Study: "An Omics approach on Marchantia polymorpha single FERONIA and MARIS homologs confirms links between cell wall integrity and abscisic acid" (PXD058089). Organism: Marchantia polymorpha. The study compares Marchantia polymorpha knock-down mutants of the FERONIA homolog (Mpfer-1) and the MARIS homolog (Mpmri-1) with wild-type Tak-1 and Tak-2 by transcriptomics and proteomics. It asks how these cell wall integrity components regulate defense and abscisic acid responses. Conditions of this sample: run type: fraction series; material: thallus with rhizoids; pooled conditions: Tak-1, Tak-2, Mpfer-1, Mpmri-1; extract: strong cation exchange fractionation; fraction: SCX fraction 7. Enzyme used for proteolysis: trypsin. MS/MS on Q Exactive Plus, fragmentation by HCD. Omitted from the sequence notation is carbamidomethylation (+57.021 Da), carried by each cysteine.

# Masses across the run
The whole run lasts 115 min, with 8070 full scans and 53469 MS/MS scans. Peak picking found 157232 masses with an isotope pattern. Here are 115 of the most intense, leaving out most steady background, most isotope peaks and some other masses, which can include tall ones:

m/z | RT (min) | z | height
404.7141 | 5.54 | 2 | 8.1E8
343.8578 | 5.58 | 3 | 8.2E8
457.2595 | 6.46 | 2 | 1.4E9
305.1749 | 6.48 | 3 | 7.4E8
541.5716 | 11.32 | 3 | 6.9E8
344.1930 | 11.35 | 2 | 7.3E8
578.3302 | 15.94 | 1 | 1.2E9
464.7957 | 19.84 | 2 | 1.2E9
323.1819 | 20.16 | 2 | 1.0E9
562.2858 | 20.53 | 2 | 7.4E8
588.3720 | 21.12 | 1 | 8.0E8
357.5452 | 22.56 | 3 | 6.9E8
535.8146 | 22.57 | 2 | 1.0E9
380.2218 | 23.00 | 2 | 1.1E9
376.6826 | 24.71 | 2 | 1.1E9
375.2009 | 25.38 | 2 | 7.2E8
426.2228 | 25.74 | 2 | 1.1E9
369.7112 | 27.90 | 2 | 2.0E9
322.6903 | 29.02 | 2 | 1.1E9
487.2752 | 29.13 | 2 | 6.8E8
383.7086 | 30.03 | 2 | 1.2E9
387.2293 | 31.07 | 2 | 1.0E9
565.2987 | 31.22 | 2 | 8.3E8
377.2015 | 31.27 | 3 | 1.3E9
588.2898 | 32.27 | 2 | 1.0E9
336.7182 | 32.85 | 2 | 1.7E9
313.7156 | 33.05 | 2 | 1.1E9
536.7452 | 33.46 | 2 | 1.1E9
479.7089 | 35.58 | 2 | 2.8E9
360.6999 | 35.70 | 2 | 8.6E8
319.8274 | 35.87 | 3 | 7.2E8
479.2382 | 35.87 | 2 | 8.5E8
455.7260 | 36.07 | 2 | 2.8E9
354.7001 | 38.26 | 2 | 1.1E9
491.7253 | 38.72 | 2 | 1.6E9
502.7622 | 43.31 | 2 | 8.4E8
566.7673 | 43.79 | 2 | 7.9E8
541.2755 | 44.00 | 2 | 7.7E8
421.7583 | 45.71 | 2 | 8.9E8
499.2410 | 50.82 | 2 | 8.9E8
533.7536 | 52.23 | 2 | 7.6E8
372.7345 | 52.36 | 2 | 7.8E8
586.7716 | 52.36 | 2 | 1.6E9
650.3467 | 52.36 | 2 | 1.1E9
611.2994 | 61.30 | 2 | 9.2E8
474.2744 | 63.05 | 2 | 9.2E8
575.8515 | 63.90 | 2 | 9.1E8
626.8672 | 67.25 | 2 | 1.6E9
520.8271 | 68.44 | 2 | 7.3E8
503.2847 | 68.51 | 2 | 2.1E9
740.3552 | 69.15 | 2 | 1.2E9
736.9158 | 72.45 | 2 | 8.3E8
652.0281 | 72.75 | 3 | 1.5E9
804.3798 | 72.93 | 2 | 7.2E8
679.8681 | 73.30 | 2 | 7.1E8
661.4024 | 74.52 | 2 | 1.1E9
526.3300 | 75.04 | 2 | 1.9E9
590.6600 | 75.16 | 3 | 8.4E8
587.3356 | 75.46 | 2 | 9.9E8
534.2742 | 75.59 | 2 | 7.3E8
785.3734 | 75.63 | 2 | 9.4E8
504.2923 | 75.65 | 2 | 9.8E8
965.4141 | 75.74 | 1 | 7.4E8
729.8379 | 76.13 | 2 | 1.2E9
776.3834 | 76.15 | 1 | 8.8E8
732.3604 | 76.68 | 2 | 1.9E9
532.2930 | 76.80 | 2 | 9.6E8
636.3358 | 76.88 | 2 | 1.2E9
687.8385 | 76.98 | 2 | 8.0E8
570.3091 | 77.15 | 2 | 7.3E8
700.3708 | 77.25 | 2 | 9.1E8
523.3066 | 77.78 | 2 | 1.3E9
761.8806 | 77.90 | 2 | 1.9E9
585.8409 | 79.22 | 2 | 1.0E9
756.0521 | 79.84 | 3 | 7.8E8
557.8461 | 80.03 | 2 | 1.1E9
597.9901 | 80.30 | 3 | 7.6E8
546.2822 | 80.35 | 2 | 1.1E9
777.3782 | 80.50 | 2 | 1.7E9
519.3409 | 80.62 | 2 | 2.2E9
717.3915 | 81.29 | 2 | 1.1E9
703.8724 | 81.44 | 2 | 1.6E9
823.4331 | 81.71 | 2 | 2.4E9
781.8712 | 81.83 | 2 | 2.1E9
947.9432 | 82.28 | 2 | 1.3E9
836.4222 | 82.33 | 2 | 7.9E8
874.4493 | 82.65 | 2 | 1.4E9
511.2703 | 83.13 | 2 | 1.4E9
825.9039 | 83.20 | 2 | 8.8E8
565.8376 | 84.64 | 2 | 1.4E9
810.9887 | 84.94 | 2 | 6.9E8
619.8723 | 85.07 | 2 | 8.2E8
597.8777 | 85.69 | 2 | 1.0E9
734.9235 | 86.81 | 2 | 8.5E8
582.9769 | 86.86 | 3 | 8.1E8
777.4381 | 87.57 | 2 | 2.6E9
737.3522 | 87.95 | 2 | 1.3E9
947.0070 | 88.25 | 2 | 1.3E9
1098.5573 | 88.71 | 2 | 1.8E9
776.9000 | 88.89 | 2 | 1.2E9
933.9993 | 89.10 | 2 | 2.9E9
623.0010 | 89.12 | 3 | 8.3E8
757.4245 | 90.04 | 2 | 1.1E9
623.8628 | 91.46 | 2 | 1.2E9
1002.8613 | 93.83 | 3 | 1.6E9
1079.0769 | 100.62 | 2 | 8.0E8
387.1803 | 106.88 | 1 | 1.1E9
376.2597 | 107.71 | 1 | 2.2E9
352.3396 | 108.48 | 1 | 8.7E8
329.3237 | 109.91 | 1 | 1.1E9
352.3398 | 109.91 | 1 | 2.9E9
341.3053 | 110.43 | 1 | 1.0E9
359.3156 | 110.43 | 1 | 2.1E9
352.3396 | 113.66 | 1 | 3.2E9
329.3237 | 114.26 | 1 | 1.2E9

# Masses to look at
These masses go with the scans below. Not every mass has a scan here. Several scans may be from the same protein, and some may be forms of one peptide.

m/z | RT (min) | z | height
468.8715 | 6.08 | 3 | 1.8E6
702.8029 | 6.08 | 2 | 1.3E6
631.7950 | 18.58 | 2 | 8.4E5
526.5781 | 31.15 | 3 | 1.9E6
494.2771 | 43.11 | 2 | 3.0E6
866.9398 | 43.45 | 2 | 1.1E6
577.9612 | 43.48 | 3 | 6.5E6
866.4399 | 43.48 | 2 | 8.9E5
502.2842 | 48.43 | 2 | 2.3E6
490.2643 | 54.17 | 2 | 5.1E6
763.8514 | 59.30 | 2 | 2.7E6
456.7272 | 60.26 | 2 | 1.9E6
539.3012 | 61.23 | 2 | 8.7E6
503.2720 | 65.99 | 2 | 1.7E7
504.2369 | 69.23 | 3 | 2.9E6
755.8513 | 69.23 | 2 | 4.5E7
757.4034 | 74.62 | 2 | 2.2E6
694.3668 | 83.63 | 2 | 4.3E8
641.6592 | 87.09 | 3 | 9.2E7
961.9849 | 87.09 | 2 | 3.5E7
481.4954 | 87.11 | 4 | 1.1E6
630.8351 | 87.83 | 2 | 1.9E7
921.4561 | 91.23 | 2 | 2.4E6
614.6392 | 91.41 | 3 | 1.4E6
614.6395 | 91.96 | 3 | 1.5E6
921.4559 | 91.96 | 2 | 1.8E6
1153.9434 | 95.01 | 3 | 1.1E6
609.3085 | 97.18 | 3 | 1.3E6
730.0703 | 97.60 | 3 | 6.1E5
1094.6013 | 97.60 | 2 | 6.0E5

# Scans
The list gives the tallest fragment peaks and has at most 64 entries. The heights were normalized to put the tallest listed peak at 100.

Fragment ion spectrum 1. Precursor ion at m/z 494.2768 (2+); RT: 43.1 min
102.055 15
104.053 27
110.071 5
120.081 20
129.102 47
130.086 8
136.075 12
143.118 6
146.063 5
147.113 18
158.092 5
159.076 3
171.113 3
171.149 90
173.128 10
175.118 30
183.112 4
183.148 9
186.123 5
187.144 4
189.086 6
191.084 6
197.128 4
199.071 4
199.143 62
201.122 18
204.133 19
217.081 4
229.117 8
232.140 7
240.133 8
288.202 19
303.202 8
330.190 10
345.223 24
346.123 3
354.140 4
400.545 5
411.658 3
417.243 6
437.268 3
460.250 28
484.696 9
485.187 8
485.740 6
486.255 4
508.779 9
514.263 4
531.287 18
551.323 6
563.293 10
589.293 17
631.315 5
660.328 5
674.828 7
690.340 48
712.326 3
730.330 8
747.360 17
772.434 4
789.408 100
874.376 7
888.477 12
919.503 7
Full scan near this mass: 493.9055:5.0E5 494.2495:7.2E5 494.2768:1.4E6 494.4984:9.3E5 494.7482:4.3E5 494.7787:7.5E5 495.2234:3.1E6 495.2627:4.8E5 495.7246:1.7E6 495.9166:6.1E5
Putative peptide: VVVTEDIGR (99%)
Matched peaks: y1 at 175.118, y2 at 232.140, y3 at 345.223, y4 at 460.250, y5 at 589.293, y6 at 690.340, y7 at 789.408, y8 at 888.477, b2 at 199.143, y1-NH3 at 158.092, a2 at 171.149, int(IG-CO) at 143.118, int(IG) at 171.113, int(VT-CO) at 173.128, int(VT-H2O) at 183.112, int(VT) at 201.122, int(DI) at 229.117, int(TED) at 346.123, imm(E) at 102.055

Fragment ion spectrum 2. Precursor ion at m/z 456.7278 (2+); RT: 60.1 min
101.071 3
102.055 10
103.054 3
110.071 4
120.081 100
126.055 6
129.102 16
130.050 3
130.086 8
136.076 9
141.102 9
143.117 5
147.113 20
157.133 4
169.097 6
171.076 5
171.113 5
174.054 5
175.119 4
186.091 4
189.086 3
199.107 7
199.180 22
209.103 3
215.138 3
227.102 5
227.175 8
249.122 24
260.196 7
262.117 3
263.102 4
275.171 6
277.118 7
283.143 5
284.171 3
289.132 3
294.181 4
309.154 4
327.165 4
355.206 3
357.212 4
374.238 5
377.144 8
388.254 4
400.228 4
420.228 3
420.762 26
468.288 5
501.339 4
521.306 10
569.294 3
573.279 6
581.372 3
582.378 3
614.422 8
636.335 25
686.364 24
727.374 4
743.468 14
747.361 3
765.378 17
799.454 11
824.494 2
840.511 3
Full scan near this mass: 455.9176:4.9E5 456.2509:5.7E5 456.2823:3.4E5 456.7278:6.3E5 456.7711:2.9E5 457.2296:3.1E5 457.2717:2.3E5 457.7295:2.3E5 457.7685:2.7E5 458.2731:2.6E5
Putative peptide: FEDFNLK (99%)
Matched peaks: y1 at 147.113, y2 at 260.196, y3 at 374.238, y4 at 521.306, y5 at 636.335, y6 at 765.378, b2 at 277.118, y1-H2O at 129.102, y1-NH3 at 130.086, y3-NH3 at 357.212, y6-H2O at 747.361, a2 at 249.122, int(FN) at 262.117, int(DF) at 263.102, int(DFN) at 377.144, imm(E) at 102.055, imm(F) at 120.081

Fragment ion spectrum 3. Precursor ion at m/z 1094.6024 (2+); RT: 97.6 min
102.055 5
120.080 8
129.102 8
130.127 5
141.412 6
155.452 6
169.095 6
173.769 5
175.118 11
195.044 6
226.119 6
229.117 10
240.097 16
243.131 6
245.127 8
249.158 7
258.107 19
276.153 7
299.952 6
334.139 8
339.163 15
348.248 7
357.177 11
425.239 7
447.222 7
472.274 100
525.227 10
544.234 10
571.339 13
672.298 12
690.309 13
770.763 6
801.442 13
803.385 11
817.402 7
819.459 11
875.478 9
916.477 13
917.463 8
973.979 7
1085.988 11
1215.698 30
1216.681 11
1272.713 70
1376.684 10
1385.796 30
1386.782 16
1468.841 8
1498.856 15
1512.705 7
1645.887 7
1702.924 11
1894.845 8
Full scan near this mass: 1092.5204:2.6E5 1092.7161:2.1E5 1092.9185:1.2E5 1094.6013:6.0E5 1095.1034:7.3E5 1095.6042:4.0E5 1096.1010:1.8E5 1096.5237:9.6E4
Putative peptide: EQVEGFLLGPSLVTFVPVEK (99%)
Matched peaks: y2 at 276.153, y4 at 472.274, y5 at 571.339, y7 at 819.459, y11 at 1215.698, y12 at 1272.713, y13 at 1385.796, y14 at 1498.856, b2 at 258.107, b3 at 357.177, b6 at 690.309, b7 at 803.385, b8 at 916.477, y1-H2O at 129.102, y7-H2O at 801.442, b2-H2O at 240.097, b3-H2O at 339.163, b5-H2O at 525.227, b6-H2O at 672.298, a1 at 102.055, int(VE) at 229.117, int(EGF) at 334.139, int(VPVE) at 425.239, int(EGFL) at 447.222, imm(F) at 120.080

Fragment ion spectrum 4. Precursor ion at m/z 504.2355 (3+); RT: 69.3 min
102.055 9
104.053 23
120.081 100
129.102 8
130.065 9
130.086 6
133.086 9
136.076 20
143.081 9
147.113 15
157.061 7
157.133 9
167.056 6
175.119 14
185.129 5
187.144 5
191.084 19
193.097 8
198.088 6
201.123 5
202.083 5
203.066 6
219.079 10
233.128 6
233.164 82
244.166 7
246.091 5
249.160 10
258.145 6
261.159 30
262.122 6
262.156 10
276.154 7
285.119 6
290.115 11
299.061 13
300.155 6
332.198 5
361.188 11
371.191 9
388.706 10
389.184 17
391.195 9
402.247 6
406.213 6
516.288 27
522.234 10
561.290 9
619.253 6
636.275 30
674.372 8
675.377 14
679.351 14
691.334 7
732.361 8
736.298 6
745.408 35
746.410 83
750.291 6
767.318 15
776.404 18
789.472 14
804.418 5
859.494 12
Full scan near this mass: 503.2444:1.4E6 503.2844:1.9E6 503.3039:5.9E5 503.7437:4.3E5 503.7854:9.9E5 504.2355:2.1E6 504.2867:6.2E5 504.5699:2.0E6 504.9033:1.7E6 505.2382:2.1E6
Putative peptide: NSTISAGLMNMESR (90%)
Matched peaks: y1 at 175.119, y3 at 391.195, y4 at 522.234, y5 at 636.275, y6 at 767.318, b2 at 202.083, y5-NH3 at 619.253, y6-NH3 at 750.291, b3-H2O at 285.119, imm(E) at 102.055, imm(M) at 104.053
Apparently also in the isolation window: FLAIDAVEK, 2+, precursor 503.28. Ions: y1 at 147.113, b2 at 261.159, y2 at 276.154, b3 at 332.198, y5 at 561.290, y6 at 674.372, y7 at 745.408

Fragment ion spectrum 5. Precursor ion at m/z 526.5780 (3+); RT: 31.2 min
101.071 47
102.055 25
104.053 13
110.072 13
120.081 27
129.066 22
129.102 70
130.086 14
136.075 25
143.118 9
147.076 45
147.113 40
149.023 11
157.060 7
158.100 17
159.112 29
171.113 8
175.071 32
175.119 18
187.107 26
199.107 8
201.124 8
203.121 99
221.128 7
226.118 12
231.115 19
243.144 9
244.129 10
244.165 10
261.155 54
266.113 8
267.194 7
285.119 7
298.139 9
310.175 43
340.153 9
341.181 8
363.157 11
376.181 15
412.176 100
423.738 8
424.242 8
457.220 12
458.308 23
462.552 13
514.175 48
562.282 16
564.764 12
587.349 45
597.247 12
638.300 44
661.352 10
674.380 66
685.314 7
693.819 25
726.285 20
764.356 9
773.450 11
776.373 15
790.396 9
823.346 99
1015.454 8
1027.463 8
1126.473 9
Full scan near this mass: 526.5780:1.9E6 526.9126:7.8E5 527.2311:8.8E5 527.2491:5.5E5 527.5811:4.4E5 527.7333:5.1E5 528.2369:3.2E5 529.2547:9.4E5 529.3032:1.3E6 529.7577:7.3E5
Putative peptide: SSQFTNHDVSVDNK (99%)
Matched peaks: y1 at 147.113, y2 at 261.155, y3 at 376.181, y5 at 562.282, y6 at 661.352, y7 at 776.373, y8++ at 457.220, y9 at 1027.463, y10++ at 564.764, y11++ at 638.300, b2 at 175.071, y1-H2O at 129.102, y1-NH3 at 130.086, y2-H2O at 243.144, y2-NH3 at 244.129, y12-NH3++ at 693.819, b2-H2O at 157.060, b3-H2O at 285.119, a2 at 147.076, imm(Q) at 101.071, imm(H) at 110.072, imm(F) at 120.081

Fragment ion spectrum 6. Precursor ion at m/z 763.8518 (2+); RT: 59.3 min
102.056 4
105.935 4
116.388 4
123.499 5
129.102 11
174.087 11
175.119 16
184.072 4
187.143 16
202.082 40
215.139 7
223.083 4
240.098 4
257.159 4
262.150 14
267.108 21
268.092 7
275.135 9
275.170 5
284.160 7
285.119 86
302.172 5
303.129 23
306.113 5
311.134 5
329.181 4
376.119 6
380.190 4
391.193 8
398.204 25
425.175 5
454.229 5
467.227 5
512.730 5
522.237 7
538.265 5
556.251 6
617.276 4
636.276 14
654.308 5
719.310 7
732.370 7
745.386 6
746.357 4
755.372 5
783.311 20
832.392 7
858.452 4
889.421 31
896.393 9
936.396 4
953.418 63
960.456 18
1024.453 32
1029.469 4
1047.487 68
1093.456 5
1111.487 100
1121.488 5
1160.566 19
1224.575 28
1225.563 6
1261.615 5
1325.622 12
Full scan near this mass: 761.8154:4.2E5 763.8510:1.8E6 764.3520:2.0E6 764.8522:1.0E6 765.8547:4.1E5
Compared with scan 4, the neutral mass is about 16.00 Da heavier. Shared peaks include that scan's b2, y1, y3, y4 and y5. Moved by the same mass: that scan's y6 to 783.311.
Putative peptide: NSTISAGLM[+15.9949]NMESR (99%)
Matched peaks: y1 at 175.119, y2 at 262.150, y3 at 391.193, y4 at 522.237, y5 at 636.276, y6 at 783.311, y7 at 896.393, y8 at 953.418, y9 at 1024.453, y9++ at 512.730, y10 at 1111.487, y10++ at 556.251, y11 at 1224.575, y12 at 1325.622, b2 at 202.082, b3 at 303.129, y6-CH4SO at 719.310, y7-CH4SO at 832.392, y8-CH4SO at 889.421, y8-NH3 at 936.396, y9-CH4SO at 960.456, y10-CH4SO at 1047.487, y11-CH4SO at 1160.566, y12-CH4SO at 1261.615, y12-H2O++ at 654.308, b2-H2O at 184.072, b3-H2O at 285.119, b4-H2O at 398.204, a2 at 174.087, a3 at 275.135, int(TI-CO) at 187.143, int(TI) at 215.139, int(STI-H2O) at 284.160, int(STI) at 302.172, int(ISAG) at 329.181, imm(E) at 102.056

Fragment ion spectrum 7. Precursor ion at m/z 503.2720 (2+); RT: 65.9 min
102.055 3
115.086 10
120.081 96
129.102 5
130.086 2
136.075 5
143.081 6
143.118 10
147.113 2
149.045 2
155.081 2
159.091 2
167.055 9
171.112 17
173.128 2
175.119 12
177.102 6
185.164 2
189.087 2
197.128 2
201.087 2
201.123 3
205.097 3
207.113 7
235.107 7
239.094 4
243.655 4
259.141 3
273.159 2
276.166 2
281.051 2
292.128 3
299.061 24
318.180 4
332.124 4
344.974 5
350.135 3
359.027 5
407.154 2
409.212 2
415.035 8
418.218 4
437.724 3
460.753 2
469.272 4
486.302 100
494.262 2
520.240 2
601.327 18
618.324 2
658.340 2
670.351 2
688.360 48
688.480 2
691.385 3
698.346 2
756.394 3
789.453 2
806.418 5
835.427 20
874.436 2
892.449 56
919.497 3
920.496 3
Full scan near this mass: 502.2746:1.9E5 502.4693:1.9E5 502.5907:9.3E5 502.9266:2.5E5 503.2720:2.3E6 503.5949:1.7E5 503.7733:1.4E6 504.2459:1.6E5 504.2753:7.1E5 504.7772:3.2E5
Putative peptide: LGFSDPITR (99%)
Matched peaks: y1 at 175.119, y2 at 276.166, y4 at 486.302, y4++ at 243.655, y5 at 601.327, y6 at 688.360, y7 at 835.427, y7++ at 418.218, y8 at 892.449, b2 at 171.112, b3 at 318.180, b5 at 520.240, y2-NH3 at 259.141, y4-NH3 at 469.272, y6-H2O at 670.351, y7-H2O++ at 409.212, y8-H2O at 874.436, y8-H2O++ at 437.724, a2 at 143.118, p-H2O++ at 494.262, int(GF-CO) at 177.102, int(GF) at 205.097, int(FS-CO) at 207.113, int(FS) at 235.107, int(GFS) at 292.128, int(FSD-H2O) at 332.124, int(FSD) at 350.135, int(GFSD) at 407.154, imm(F) at 120.081

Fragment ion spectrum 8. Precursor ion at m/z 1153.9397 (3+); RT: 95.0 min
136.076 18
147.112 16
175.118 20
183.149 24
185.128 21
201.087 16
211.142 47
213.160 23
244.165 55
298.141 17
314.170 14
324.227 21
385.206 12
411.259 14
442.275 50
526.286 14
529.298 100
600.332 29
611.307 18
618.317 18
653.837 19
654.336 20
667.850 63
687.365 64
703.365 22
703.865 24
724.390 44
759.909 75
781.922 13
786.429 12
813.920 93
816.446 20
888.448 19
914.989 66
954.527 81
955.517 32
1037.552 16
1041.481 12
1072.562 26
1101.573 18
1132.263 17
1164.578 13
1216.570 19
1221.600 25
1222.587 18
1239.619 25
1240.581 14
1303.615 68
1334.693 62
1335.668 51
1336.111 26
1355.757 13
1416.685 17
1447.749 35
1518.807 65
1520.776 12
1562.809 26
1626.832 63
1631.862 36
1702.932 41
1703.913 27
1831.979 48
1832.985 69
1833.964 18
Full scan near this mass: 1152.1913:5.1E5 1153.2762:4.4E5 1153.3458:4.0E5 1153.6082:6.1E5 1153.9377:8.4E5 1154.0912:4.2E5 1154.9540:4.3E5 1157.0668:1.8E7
Putative peptide: IVLAASGVDHEELLAIAEPLLSDM[+15.9949]PAVSAPSTPK at M+2 (99%)
Matched peaks: y1 at 147.112, y2 at 244.165, y5 at 529.298, y6 at 600.332, y7 at 687.365, y8 at 786.429, y10 at 954.527, y12 at 1216.570, y13 at 1303.615, y14 at 1416.685, y16 at 1626.832, y16++ at 813.920, b2 at 213.160, b12 at 1221.600, b12++ at 611.307, b13 at 1334.693, b13++ at 667.850, b14++ at 724.390, b15 at 1518.807, b15++ at 759.909, b16++ at 816.446, b17 at 1702.932, b18 at 1831.979, y8-NH3++ at 385.206, y11-CH4SO at 1037.552, y16-CH4SO++ at 781.922, y24-NH3++ at 1239.619, int(PL-CO) at 183.149, int(LA) at 185.128, int(AE) at 201.087, int(PL) at 211.142, int(AEP) at 298.141, int(IAE) at 314.170, int(PLL) at 324.227, int(PLLS) at 411.259, int(PLLSD) at 526.286, b18 iso1 at 1832.985

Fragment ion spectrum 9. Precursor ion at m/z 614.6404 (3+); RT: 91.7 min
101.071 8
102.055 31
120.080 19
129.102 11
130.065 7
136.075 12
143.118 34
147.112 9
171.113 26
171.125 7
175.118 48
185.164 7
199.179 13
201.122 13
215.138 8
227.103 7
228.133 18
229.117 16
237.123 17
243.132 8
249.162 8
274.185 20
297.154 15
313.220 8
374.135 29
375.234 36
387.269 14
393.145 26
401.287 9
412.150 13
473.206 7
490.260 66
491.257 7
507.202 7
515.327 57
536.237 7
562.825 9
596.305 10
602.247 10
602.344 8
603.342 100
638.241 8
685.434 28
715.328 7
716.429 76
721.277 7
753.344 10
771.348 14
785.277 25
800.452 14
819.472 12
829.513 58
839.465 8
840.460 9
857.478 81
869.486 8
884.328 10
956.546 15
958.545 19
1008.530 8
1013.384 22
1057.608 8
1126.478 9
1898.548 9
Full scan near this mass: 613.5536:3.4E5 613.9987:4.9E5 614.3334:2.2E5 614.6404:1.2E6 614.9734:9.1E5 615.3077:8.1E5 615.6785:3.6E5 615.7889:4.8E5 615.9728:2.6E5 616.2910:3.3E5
Putative peptide: TYM[+15.9949]PEM[+15.9949]VELLIDSIR (99%)
Matched peaks: y1 at 175.118, y3 at 375.234, y4 at 490.260, y5 at 603.342, y6 at 716.429, y7 at 829.513, y8 at 958.545, y9 at 1057.608, b3 at 412.150, b5 at 638.241, b6 at 785.277, b8 at 1013.384, b9 at 1126.478, b6-CH4SO at 721.277, a2 at 237.123, int(SI) at 201.122, int(EL-CO) at 215.138, int(PE) at 227.103, int(VE) at 229.117, int(EL) at 243.132, int(M[+15.9949]PE) at 374.135, int(PEM[+15.9949]V) at 473.206, int(PEM[+15.9949]VE) at 602.247, int(PEM[+15.9949]VEL) at 715.328, imm(E) at 102.055, imm(Y) at 136.075
Apparently also in the isolation window: GLGLEADDLVGDGIQLVR, 3+, precursor 614.00. Ions: b2 at 171.113, b3 at 228.133, y2 at 274.185, y3 at 387.269, y4 at 515.327, y6 at 685.434, b8 at 771.348, y7 at 800.452, y8 at 857.478, y9 at 956.546

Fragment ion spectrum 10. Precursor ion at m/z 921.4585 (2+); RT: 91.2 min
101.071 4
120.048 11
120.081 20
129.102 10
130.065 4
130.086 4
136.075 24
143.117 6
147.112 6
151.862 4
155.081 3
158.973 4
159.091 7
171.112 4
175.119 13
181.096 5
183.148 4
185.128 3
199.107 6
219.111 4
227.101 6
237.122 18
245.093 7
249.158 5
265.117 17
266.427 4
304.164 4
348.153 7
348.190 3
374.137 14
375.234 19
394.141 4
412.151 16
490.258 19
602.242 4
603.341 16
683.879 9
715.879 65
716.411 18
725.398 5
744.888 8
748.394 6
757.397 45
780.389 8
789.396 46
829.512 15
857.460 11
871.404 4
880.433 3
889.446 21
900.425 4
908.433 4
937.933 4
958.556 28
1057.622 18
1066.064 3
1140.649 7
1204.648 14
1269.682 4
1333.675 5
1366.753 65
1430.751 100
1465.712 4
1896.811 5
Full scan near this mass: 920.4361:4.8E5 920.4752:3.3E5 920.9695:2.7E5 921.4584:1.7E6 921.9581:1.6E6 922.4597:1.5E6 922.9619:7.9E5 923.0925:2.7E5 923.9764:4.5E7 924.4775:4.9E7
The same neutral mass as scan 9, at another charge and at about the same time. The peaks in common include that scan's b3, y1, y3, y4, y5, y7, y8 and y9.
Putative peptide: TYM[+15.9949]PEM[+15.9949]VELLIDSIR (99%)
Matched peaks: y1 at 175.119, y3 at 375.234, y4 at 490.258, y5 at 603.341, y7 at 829.512, y8 at 958.556, y9 at 1057.622, y10 at 1204.648, y12 at 1430.751, y12++ at 715.879, y13++ at 789.396, b2 at 265.117, b3 at 412.151, y12-CH4SO at 1366.753, y12-CH4SO++ at 683.879, y13-CH4SO++ at 757.397, y13-H2O++ at 780.389, b3-CH4SO at 348.153, b3-H2O at 394.141, a2 at 237.122, int(PE-CO) at 199.107, int(PE) at 227.101, int(M[+15.9949]P) at 245.093, int(M[+15.9949]PE) at 374.137, imm(Y) at 136.075

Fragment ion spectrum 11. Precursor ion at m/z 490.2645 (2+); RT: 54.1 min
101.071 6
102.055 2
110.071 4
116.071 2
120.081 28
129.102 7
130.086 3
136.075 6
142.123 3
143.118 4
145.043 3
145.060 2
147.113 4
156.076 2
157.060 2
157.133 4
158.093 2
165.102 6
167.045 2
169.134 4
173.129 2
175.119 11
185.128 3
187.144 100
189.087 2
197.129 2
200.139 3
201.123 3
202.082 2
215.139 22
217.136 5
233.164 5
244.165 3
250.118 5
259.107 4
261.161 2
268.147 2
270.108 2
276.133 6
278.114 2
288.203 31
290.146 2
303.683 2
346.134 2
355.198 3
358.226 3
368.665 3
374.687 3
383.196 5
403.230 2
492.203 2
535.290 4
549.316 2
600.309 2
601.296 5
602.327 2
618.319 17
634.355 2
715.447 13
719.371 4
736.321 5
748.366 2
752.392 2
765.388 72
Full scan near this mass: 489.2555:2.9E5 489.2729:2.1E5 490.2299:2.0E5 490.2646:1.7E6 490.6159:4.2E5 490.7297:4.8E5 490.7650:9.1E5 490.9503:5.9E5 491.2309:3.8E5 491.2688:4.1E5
Putative peptide: TIFQSDLR (99%)
Matched peaks: y1 at 175.119, y2 at 288.203, y3 at 403.230, y5 at 618.319, y6 at 765.388, y6++ at 383.196, b2 at 215.139, y1-NH3 at 158.093, y5-H2O at 600.309, y5-NH3 at 601.296, y6-NH3 at 748.366, y6-NH3++ at 374.687, b2-H2O at 197.129, a2 at 187.144, int(IF-CO) at 233.164, int(IF) at 261.161, int(FQ) at 276.133, imm(Q) at 101.071, imm(F) at 120.081

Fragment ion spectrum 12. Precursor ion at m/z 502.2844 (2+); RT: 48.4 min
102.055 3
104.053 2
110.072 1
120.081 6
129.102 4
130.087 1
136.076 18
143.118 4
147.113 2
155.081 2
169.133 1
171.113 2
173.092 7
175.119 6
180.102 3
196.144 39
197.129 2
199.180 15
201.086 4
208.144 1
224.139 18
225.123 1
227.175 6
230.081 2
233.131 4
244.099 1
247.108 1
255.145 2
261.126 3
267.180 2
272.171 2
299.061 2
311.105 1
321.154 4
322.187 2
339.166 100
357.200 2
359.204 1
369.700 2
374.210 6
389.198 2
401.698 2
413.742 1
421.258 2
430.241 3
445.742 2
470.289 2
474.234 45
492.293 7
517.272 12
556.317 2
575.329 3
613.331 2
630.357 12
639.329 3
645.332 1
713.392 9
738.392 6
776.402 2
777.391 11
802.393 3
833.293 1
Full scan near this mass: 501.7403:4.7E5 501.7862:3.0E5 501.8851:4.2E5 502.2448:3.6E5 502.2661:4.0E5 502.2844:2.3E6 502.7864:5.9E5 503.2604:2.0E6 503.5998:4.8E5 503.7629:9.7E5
Putative peptide: IIM[+15.9949]ISASPR (99%)
Matched peaks: y1 at 175.119, y2 at 272.171, y3 at 359.204, y4 at 430.241, y5 at 517.272, y6 at 630.357, y7 at 777.391, y7++ at 389.198, y8++ at 445.742, b2 at 227.175, b3 at 374.210, y2-NH3 at 255.145, y6-NH3 at 613.331, y7-CH4SO at 713.392, y7-CH4SO++ at 357.200, y8-CH4SO++ at 413.742, b5-H2O at 556.317, a2 at 199.180, imm(M) at 104.053

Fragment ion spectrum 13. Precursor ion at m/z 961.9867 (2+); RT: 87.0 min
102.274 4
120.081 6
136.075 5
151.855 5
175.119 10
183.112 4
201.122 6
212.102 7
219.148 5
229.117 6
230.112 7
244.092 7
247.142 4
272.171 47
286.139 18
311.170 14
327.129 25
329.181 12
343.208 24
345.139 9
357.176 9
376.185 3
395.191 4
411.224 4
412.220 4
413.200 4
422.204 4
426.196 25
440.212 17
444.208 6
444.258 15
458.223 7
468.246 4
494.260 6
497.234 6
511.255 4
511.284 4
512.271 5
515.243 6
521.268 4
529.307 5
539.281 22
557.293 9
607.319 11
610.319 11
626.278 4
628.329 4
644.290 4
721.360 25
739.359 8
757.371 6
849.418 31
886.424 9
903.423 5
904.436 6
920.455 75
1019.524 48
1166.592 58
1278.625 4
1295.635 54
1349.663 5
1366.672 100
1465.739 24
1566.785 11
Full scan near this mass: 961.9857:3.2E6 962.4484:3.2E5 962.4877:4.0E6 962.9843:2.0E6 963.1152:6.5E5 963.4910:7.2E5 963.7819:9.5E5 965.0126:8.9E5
Putative peptide: LDGATVAEFVAQNYTAPR (99%)
Matched peaks: y1 at 175.119, y2 at 272.171, y3 at 343.208, y4 at 444.258, y5 at 607.319, y6 at 721.360, y7 at 849.418, y8 at 920.455, y9 at 1019.524, y10 at 1166.592, y11 at 1295.635, y12 at 1366.672, y13 at 1465.739, y14 at 1566.785, b2 at 229.117, b3 at 286.139, b4 at 357.176, b5 at 458.223, b6 at 557.293, b7 at 628.329, b8 at 757.371, b9 at 904.436, y8-NH3 at 903.423, b5-H2O at 440.212, b6-H2O at 539.281, b7-H2O at 610.319, b8-H2O at 739.359, b9-H2O at 886.424, a2 at 201.122, a4 at 329.181, int(GAT-H2O) at 212.102, int(FV-CO) at 219.148, int(GAT) at 230.112, int(DGA) at 244.092, int(FV) at 247.142, int(DGAT) at 345.139, int(EFV) at 376.185, imm(F) at 120.081, imm(Y) at 136.075

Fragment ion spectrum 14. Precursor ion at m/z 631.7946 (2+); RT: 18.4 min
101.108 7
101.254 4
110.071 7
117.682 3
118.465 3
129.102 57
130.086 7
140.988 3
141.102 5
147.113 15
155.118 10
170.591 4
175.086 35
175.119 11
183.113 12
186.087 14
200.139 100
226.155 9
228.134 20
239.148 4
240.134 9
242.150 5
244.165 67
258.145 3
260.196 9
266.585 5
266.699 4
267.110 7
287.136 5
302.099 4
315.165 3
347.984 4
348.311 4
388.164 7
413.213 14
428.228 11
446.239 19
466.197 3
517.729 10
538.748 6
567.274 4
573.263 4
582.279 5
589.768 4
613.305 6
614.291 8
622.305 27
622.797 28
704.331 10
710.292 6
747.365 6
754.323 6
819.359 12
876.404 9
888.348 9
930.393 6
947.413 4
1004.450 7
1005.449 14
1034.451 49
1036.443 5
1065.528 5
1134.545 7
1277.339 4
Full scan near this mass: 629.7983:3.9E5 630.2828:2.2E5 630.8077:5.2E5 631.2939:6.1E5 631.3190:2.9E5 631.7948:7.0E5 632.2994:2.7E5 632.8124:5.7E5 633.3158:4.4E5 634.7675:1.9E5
Putative peptide: NISQDYQHEK at M+1 (99%)
Matched peaks: y1 at 147.113, y3 at 413.213, y5 at 704.331, y6 at 819.359, y7 at 947.413, y8 at 1034.451, y8++ at 517.729, b2 at 228.134, b3 at 315.165, y1-H2O at 129.102, y1-NH3 at 130.086, y2-H2O at 258.145, y7-NH3 at 930.393, a2 at 200.139, imm(K) at 101.108, imm(H) at 110.071

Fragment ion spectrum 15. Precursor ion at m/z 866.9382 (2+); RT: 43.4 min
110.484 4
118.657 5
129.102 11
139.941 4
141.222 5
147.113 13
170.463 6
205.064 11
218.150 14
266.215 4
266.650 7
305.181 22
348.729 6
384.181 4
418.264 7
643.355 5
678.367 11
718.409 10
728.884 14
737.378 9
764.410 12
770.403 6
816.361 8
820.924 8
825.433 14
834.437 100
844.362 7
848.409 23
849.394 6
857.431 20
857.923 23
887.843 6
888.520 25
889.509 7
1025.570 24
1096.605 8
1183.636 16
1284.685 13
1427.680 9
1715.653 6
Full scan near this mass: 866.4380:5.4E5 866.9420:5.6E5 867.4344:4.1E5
Putative peptide: GM[+15.9949]ATATSAHGLGTAALSAK at M+1 (99%)
Matched peaks: y1 at 147.113, y2 at 218.150, y3 at 305.181, y4 at 418.264, y8 at 718.409, y10 at 888.520, y11 at 1025.570, y12 at 1096.605, y13 at 1183.636, y14 at 1284.685, y15++ at 678.367, y16++ at 728.884, y17++ at 764.410, b2 at 205.064, b9 at 844.362, b16 at 1427.680, y1-H2O at 129.102, a9 at 816.361, p-CH4SO++ at 834.437, p-H2O++ at 857.431, p-NH3++ at 857.923

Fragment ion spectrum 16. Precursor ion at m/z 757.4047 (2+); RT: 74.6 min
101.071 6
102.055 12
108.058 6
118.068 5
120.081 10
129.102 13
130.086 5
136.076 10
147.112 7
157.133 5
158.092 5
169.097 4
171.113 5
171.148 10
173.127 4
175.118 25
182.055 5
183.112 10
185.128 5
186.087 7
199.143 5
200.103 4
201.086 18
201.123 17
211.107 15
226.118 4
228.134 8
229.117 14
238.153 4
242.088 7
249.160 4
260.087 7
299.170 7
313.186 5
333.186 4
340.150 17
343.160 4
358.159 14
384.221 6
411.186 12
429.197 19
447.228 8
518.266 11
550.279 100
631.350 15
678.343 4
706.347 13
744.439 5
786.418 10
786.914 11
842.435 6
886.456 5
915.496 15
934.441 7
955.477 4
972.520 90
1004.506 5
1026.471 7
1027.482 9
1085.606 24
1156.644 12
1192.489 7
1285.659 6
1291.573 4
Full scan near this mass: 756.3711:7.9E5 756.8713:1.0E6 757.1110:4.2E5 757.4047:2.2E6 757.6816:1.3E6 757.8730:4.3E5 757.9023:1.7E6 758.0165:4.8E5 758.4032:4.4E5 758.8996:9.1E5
Putative peptide: EVEAIGGNILANASR (99%)
Matched peaks: y1 at 175.118, y3 at 333.186, y4 at 447.228, y5 at 518.266, y6 at 631.350, y7 at 744.439, y9 at 915.496, y10 at 972.520, y11 at 1085.606, y12 at 1156.644, b2 at 229.117, b3 at 358.159, b4 at 429.197, y1-NH3 at 158.092, b2-H2O at 211.107, b3-H2O at 340.150, b4-H2O at 411.186, a1 at 102.055, a2 at 201.123, int(AI-CO) at 157.133, int(IG) at 171.113, int(AI) at 185.128, int(AN) at 186.087, int(EA) at 201.086, int(NI) at 228.134, int(LAN) at 299.170

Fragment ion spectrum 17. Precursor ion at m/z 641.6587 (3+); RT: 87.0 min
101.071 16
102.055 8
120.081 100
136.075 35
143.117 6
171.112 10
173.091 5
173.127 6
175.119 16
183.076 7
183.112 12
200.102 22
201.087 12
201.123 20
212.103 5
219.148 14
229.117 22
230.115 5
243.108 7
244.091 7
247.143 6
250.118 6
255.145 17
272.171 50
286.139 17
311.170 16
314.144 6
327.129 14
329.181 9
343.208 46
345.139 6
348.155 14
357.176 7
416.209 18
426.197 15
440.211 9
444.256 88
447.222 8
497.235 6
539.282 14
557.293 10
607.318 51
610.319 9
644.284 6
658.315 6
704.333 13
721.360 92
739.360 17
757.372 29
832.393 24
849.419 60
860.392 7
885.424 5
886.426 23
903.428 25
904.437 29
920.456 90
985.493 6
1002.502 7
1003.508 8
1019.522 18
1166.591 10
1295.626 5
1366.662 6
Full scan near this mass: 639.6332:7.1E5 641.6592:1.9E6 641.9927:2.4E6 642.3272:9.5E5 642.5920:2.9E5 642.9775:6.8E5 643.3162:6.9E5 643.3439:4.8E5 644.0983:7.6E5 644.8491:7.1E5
The same neutral mass as scan 13, in a different charge state and at about the same time. Recurring here: scan 13's y5, y6, y7, y8, y9, y10, y11 and y12.
Putative peptide: LDGATVAEFVAQNYTAPR (99%)
Matched peaks: y1 at 175.119, y2 at 272.171, y3 at 343.208, y4 at 444.256, y5 at 607.318, y6 at 721.360, y7 at 849.419, y8 at 920.456, y9 at 1019.522, y10 at 1166.591, y11 at 1295.626, y12 at 1366.662, b2 at 229.117, b3 at 286.139, b4 at 357.176, b6 at 557.293, b8 at 757.372, b9 at 904.437, b10 at 1003.508, y2-NH3 at 255.145, y6-NH3 at 704.333, y7-NH3 at 832.393, y7-H2O++ at 416.209, y8-NH3 at 903.428, y9-NH3 at 1002.502, b5-H2O at 440.211, b6-H2O at 539.282, b7-H2O at 610.319, b8-H2O at 739.360, b9-H2O at 886.426, b10-H2O at 985.493, a2 at 201.123, a4 at 329.181, int(VA-CO) at 143.117, int(VA) at 171.112, int(AT) at 173.091, int(AE-H2O) at 183.076, int(AQ) at 200.102, int(AE) at 201.087, int(GAT-H2O) at 212.103, int(FV-CO) at 219.148, int(GAT) at 230.115, int(QN) at 243.108, int(DGA) at 244.091, int(FV) at 247.143, int(AQN) at 314.144, int(DGAT) at 345.139, int(AEF) at 348.155, int(VAEF) at 447.222, imm(Q) at 101.071, imm(E) at 102.055, imm(F) at 120.081, imm(Y) at 136.075

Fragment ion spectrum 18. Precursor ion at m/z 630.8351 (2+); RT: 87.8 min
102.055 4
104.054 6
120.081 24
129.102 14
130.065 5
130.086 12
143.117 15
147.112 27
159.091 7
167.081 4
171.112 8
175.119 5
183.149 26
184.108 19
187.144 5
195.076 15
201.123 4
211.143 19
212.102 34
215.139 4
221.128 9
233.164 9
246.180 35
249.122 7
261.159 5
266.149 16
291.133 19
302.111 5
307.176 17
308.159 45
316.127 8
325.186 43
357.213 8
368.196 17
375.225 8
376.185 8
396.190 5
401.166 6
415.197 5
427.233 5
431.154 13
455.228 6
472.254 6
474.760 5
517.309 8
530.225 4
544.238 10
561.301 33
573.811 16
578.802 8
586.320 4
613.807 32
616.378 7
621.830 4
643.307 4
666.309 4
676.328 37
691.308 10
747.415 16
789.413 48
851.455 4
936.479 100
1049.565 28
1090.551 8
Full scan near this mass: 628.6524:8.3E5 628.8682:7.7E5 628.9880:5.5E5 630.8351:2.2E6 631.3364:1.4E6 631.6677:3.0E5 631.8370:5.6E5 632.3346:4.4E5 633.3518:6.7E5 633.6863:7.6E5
Putative peptide: NPLFLDWEVK (99%)
Matched peaks: y1 at 147.112, y2 at 246.180, y3 at 375.225, y4 at 561.301, y5 at 676.328, y6 at 789.413, y7 at 936.479, y8 at 1049.565, y9++ at 573.811, b2 at 212.102, b3 at 325.186, b4 at 472.254, y1-H2O at 129.102, y1-NH3 at 130.086, y3-H2O at 357.213, b2-NH3 at 195.076, b3-H2O at 307.176, b3-NH3 at 308.159, b4-NH3 at 455.228, a2 at 184.108, p-H2O++ at 621.830, int(PL-CO) at 183.149, int(PL) at 211.143, int(LF-CO) at 233.164, int(LF) at 261.159, int(DW) at 302.111, int(WE) at 316.127, int(FLD) at 376.185, int(LDW) at 415.197, int(DWE) at 431.154, int(DWEV) at 530.225, int(LDWE) at 544.238, int(PLFLD) at 586.320, imm(E) at 102.055, imm(F) at 120.081, imm(W) at 159.091
Apparently also in the isolation window: GIDDIMVSLAAR, 2+, precursor 630.84. Ions: b2 at 171.112, y1 at 175.119, b4 at 401.166, y5 at 517.309, y6 at 616.378, y7 at 747.415, y10 at 1090.551

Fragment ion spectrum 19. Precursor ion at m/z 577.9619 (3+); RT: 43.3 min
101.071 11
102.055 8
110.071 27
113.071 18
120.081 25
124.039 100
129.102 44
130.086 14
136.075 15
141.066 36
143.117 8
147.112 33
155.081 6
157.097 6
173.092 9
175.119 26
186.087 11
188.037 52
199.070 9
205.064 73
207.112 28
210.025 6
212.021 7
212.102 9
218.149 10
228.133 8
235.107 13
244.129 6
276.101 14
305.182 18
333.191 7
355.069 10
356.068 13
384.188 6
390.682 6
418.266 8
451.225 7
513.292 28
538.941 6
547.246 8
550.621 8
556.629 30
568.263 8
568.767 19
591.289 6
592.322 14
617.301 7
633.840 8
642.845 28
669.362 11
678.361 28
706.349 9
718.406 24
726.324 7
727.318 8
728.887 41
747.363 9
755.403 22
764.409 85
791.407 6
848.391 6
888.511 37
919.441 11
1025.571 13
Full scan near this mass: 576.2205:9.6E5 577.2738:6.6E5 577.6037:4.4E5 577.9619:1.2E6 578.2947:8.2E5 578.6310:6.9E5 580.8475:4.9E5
Putative peptide: GM[+15.9949]ATATSAHGLGTAALSAK (99%)
Matched peaks: y1 at 147.112, y2 at 218.149, y3 at 305.182, y4 at 418.266, y8 at 718.406, y10 at 888.511, y11 at 1025.571, y11++ at 513.292, y13++ at 592.322, y14++ at 642.845, y15++ at 678.361, y16++ at 728.887, y17++ at 764.409, b2 at 205.064, b3 at 276.101, y1-H2O at 129.102, y1-NH3 at 130.086, y14-H2O++ at 633.840, y15-H2O++ at 669.362, y17-H2O++ at 755.403, b2-CH4SO at 141.066, b3-CH4SO at 212.102, b5-CH4SO at 384.188, p-CH4SO+++ at 556.629, int(AT-H2O) at 155.081, int(AT) at 173.092, int(GLG) at 228.133, int(ATA) at 244.129, imm(H) at 110.071

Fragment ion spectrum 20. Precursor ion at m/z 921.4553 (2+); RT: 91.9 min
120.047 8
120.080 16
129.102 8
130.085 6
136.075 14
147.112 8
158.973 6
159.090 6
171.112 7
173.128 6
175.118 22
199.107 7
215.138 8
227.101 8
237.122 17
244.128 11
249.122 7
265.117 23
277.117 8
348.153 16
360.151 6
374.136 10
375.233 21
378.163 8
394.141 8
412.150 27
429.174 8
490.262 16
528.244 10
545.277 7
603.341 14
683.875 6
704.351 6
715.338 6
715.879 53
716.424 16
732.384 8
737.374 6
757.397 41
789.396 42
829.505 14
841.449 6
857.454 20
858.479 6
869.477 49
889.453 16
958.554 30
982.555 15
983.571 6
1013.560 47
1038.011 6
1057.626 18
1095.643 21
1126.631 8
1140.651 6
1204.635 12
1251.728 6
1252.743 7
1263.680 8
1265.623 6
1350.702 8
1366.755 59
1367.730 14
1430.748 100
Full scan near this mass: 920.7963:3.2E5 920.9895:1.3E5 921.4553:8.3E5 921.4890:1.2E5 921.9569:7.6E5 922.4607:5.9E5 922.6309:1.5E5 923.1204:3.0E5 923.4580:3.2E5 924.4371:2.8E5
The same neutral mass as scan 9, in a different charge state and at about the same time. Recurring here: scan 9's y1, y3, y4, y5, y6, y7, y8 and y9.
Putative peptide: TYM[+15.9949]PEM[+15.9949]VELLIDSIR (99%)
Matched peaks: y1 at 175.118, y3 at 375.233, y4 at 490.262, y5 at 603.341, y6 at 716.424, y7 at 829.505, y8 at 958.554, y9 at 1057.626, y10 at 1204.635, y12 at 1430.748, y12++ at 715.879, y13++ at 789.396, b2 at 265.117, b3 at 412.150, y10-CH4SO at 1140.651, y12-CH4SO at 1366.755, y12-CH4SO++ at 683.875, y13-CH4SO++ at 757.397, b3-CH4SO at 348.153, b3-H2O at 394.141, a2 at 237.122, p-CH4SO++ at 889.453, int(PE-CO) at 199.107, int(PE) at 227.101, int(M[+15.9949]PE) at 374.136, imm(Y) at 136.075

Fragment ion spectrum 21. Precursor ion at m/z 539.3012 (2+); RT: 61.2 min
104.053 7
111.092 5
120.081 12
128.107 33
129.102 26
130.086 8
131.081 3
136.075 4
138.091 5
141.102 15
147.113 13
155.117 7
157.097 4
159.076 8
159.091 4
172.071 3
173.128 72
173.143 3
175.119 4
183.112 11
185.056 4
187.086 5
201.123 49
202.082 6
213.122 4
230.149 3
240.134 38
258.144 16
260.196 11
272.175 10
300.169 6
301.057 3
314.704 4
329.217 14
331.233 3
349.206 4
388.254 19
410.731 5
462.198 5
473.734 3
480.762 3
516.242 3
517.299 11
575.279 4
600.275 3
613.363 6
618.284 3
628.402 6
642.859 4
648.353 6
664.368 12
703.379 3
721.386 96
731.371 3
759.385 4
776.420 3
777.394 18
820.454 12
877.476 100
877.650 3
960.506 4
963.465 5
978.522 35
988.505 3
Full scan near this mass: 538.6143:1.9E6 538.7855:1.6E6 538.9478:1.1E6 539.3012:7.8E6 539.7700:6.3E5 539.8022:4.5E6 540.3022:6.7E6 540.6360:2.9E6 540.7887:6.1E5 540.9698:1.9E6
Putative peptide: VTGVGFEGALK (99%)
Matched peaks: y1 at 147.113, y2 at 260.196, y3 at 331.233, y4 at 388.254, y5 at 517.299, y6 at 664.368, y7 at 721.386, y8 at 820.454, y8++ at 410.731, y9 at 877.476, y10 at 978.522, b2 at 201.123, b3 at 258.144, y1-H2O at 129.102, y1-NH3 at 130.086, y7-H2O at 703.379, y10-H2O at 960.506, y10-H2O++ at 480.762, b2-H2O at 183.112, b3-H2O at 240.134, a2 at 173.128, a3 at 230.149, int(TG-CO) at 131.081, int(GV) at 157.097, int(TG) at 159.076, imm(F) at 120.081

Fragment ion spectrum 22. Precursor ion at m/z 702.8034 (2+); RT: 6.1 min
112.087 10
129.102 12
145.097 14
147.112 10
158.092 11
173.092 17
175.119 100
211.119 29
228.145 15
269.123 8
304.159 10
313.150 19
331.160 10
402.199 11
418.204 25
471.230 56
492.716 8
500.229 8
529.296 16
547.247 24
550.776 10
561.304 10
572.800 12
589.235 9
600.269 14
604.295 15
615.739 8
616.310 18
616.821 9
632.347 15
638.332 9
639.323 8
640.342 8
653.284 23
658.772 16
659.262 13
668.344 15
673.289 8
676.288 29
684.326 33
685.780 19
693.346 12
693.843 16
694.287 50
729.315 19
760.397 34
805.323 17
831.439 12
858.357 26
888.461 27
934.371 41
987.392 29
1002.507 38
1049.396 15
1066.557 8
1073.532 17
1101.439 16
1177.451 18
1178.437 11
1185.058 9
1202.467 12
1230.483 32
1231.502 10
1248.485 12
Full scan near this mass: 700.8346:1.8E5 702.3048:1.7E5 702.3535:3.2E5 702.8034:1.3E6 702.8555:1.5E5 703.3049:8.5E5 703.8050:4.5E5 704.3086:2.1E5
Putative peptide: ARQDEEEENER (99%)
Matched peaks: y1 at 175.119, y2 at 304.159, y3 at 418.204, y4 at 547.247, y5 at 676.288, y6 at 805.323, y7 at 934.371, y8 at 1049.396, y9 at 1177.451, y9++ at 589.235, b2 at 228.145, b4 at 471.230, b5 at 600.269, b6 at 729.315, b7 at 858.357, b8 at 987.392, b9 at 1101.439, b10 at 1230.483, b10++ at 615.739, y1-NH3 at 158.092, y5-NH3 at 659.262, y10-NH3++ at 658.772, b2-NH3 at 211.119, p-NH3++ at 694.287, imm(R-NH3) at 112.087

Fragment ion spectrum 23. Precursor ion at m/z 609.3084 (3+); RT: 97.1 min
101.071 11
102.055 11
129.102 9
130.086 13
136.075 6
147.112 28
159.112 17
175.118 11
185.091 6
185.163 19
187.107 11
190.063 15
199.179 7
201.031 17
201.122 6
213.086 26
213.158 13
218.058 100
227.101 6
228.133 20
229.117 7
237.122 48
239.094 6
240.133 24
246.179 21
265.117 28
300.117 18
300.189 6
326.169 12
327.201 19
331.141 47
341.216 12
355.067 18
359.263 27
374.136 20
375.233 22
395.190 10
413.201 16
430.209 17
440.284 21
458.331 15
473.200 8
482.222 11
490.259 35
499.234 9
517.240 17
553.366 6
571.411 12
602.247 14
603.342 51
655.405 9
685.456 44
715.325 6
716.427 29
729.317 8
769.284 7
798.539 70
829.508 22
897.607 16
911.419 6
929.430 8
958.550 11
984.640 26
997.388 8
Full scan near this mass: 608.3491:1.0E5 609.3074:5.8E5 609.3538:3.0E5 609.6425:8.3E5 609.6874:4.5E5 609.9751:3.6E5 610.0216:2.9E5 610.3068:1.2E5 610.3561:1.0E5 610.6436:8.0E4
Against scan 20, this peptide measures about 15.99 Da lighter. Shared peaks include that scan's b2, y1, y3, y4, y5, y6, y7 and y8.
Putative peptide: TYMPEM[+15.9949]VELLIDSIR (70%); TYM[+15.9949]PEMVELLIDSIR (25%)
Matched peaks, taking the likeliest candidate: y1 at 175.118, y3 at 375.233, y4 at 490.259, y5 at 603.342, y6 at 716.427, y7 at 829.508, y8 at 958.550, b2 at 265.117, b6 at 769.284, b8 at 997.388, a2 at 237.122, int(PEM[+15.9949]) at 374.136, int(PEM[+15.9949]V) at 473.200, int(PEM[+15.9949]VE) at 602.247, int(PEM[+15.9949]VEL) at 715.325, imm(E) at 102.055, imm(Y) at 136.075
Apparently also in the isolation window: GCIVSPDLSVLNLVIVK, 3+, precursor 609.35. Ions: y1 at 147.112, b2 at 218.058, y2 at 246.179, b3 at 331.141, y3 at 359.263, b4 at 430.209, y4 at 458.331, b5 at 517.240, y5 at 571.411, y6 at 685.456, b7 at 729.317, y7 at 798.539, y8 at 897.607, b9 at 929.430, y9 at 984.640

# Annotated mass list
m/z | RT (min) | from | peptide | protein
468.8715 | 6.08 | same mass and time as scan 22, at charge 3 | ARQDEEEENER | Protein ARMADILLO REPEAT KINESIN1 (A0A176W2I2)
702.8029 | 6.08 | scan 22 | ARQDEEEENER | Protein ARMADILLO REPEAT KINESIN1 (A0A176W2I2)
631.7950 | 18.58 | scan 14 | NISQDYQHEK at M+1 | Protein ARMADILLO REPEAT KINESIN1 (A0A176W2I2)
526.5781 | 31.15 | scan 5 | SSQFTNHDVSVDNK | Elongator complex protein 5 (A0AAF6BXV1)
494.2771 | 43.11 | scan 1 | VVVTEDIGR | Alpha-MPP (A0A176VX73)
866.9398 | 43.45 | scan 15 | GM[+15.9949]ATATSAHGLGTAALSAK at M+1 | Plastidal glycolate/glycerate translocator 1, chloroplastic (A0A176W6J8)
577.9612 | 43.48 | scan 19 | GM[+15.9949]ATATSAHGLGTAALSAK | Plastidal glycolate/glycerate translocator 1, chloroplastic (A0A176W6J8)
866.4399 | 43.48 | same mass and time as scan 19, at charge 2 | GM[+15.9949]ATATSAHGLGTAALSAK | Plastidal glycolate/glycerate translocator 1, chloroplastic (A0A176W6J8)
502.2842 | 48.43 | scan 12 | IIM[+15.9949]ISASPR | AB hydrolase-1 domain-containing protein (A0A176VJW5)
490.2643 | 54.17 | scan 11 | TIFQSDLR | AB hydrolase-1 domain-containing protein (A0A176VJW5)
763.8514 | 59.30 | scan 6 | NSTISAGLM[+15.9949]NMESR | Alpha-MPP (A0A176VX73)
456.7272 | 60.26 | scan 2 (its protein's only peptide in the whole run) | FEDFNLK | FAD-binding domain-containing protein (A0A176WA36) (rests on one peptide)
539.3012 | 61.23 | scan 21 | VTGVGFEGALK | Plastidal glycolate/glycerate translocator 1, chloroplastic (A0A176W6J8)
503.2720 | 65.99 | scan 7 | LGFSDPITR | Plastidal glycolate/glycerate translocator 1, chloroplastic (A0A176W6J8)
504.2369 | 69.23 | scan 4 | NSTISAGLMNMESR | Alpha-MPP (A0A176VX73)
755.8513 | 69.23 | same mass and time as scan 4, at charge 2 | NSTISAGLMNMESR | Alpha-MPP (A0A176VX73)
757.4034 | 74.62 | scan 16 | EVEAIGGNILANASR | Alpha-MPP (A0A176VX73)
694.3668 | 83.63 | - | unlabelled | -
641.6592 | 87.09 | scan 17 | LDGATVAEFVAQNYTAPR | Alpha-MPP (A0A176VX73)
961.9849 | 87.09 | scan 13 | LDGATVAEFVAQNYTAPR | Alpha-MPP (A0A176VX73)
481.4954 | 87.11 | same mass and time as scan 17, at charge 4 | LDGATVAEFVAQNYTAPR | Alpha-MPP (A0A176VX73)
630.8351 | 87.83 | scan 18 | NPLFLDWEVK | Alpha-MPP (A0A176VX73)
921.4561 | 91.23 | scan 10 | TYM[+15.9949]PEM[+15.9949]VELLIDSIR | Alpha-MPP (A0A176VX73)
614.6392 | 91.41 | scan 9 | TYM[+15.9949]PEM[+15.9949]VELLIDSIR | Alpha-MPP (A0A176VX73)
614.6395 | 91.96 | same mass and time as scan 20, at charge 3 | TYM[+15.9949]PEM[+15.9949]VELLIDSIR | Alpha-MPP (A0A176VX73)
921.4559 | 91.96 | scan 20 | TYM[+15.9949]PEM[+15.9949]VELLIDSIR | Alpha-MPP (A0A176VX73)
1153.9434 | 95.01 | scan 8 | IVLAASGVDHEELLAIAEPLLSDM[+15.9949]PAVSAPSTPK at M+2 | Alpha-MPP (A0A176VX73)
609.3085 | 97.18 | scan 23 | TYMPEM[+15.9949]VELLIDSIR (site uncertain) | Alpha-MPP (A0A176VX73)
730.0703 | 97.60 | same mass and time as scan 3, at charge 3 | EQVEGFLLGPSLVTFVPVEK | Elongator complex protein 5 (A0AAF6BXV1)
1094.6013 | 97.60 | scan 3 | EQVEGFLLGPSLVTFVPVEK | Elongator complex protein 5 (A0AAF6BXV1)

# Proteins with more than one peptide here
- Scans 1, 4, 6, 8, 9, 10, 13, 16, 17, 18, 20 and 23: 7 peptides of Alpha-MPP (AXG93_2931s1140, A0A176VX73). These scans cover residues 148-162, 174-198, 246-297 and 429-451 of its 527 residues.
- Scans 3 and 5: 2 peptides of Elongator complex protein 5 (Mp_7g09690, A0AAF6BXV1). These scans cover residues 243-262 and 332-345 of its 373 residues.
- Scans 7, 15, 19 and 21: 3 peptides of Plastidal glycolate/glycerate translocator 1, chloroplastic (AXG93_1335s1050, A0A176W6J8). These scans cover residues 360-370 and 494-521 of its 562 residues.
- Scans 11 and 12: 2 peptides of AB hydrolase-1 domain-containing protein (AXG93_1817s1020, A0A176VJW5). These scans cover residues 114-122 and 191-198 of its 267 residues.
- Scans 14 and 22: 2 peptides of Protein ARMADILLO REPEAT KINESIN1 (AXG93_641s1030, A0A176W2I2). These scans cover residues 463-473 and 523-532 of its 1040 residues.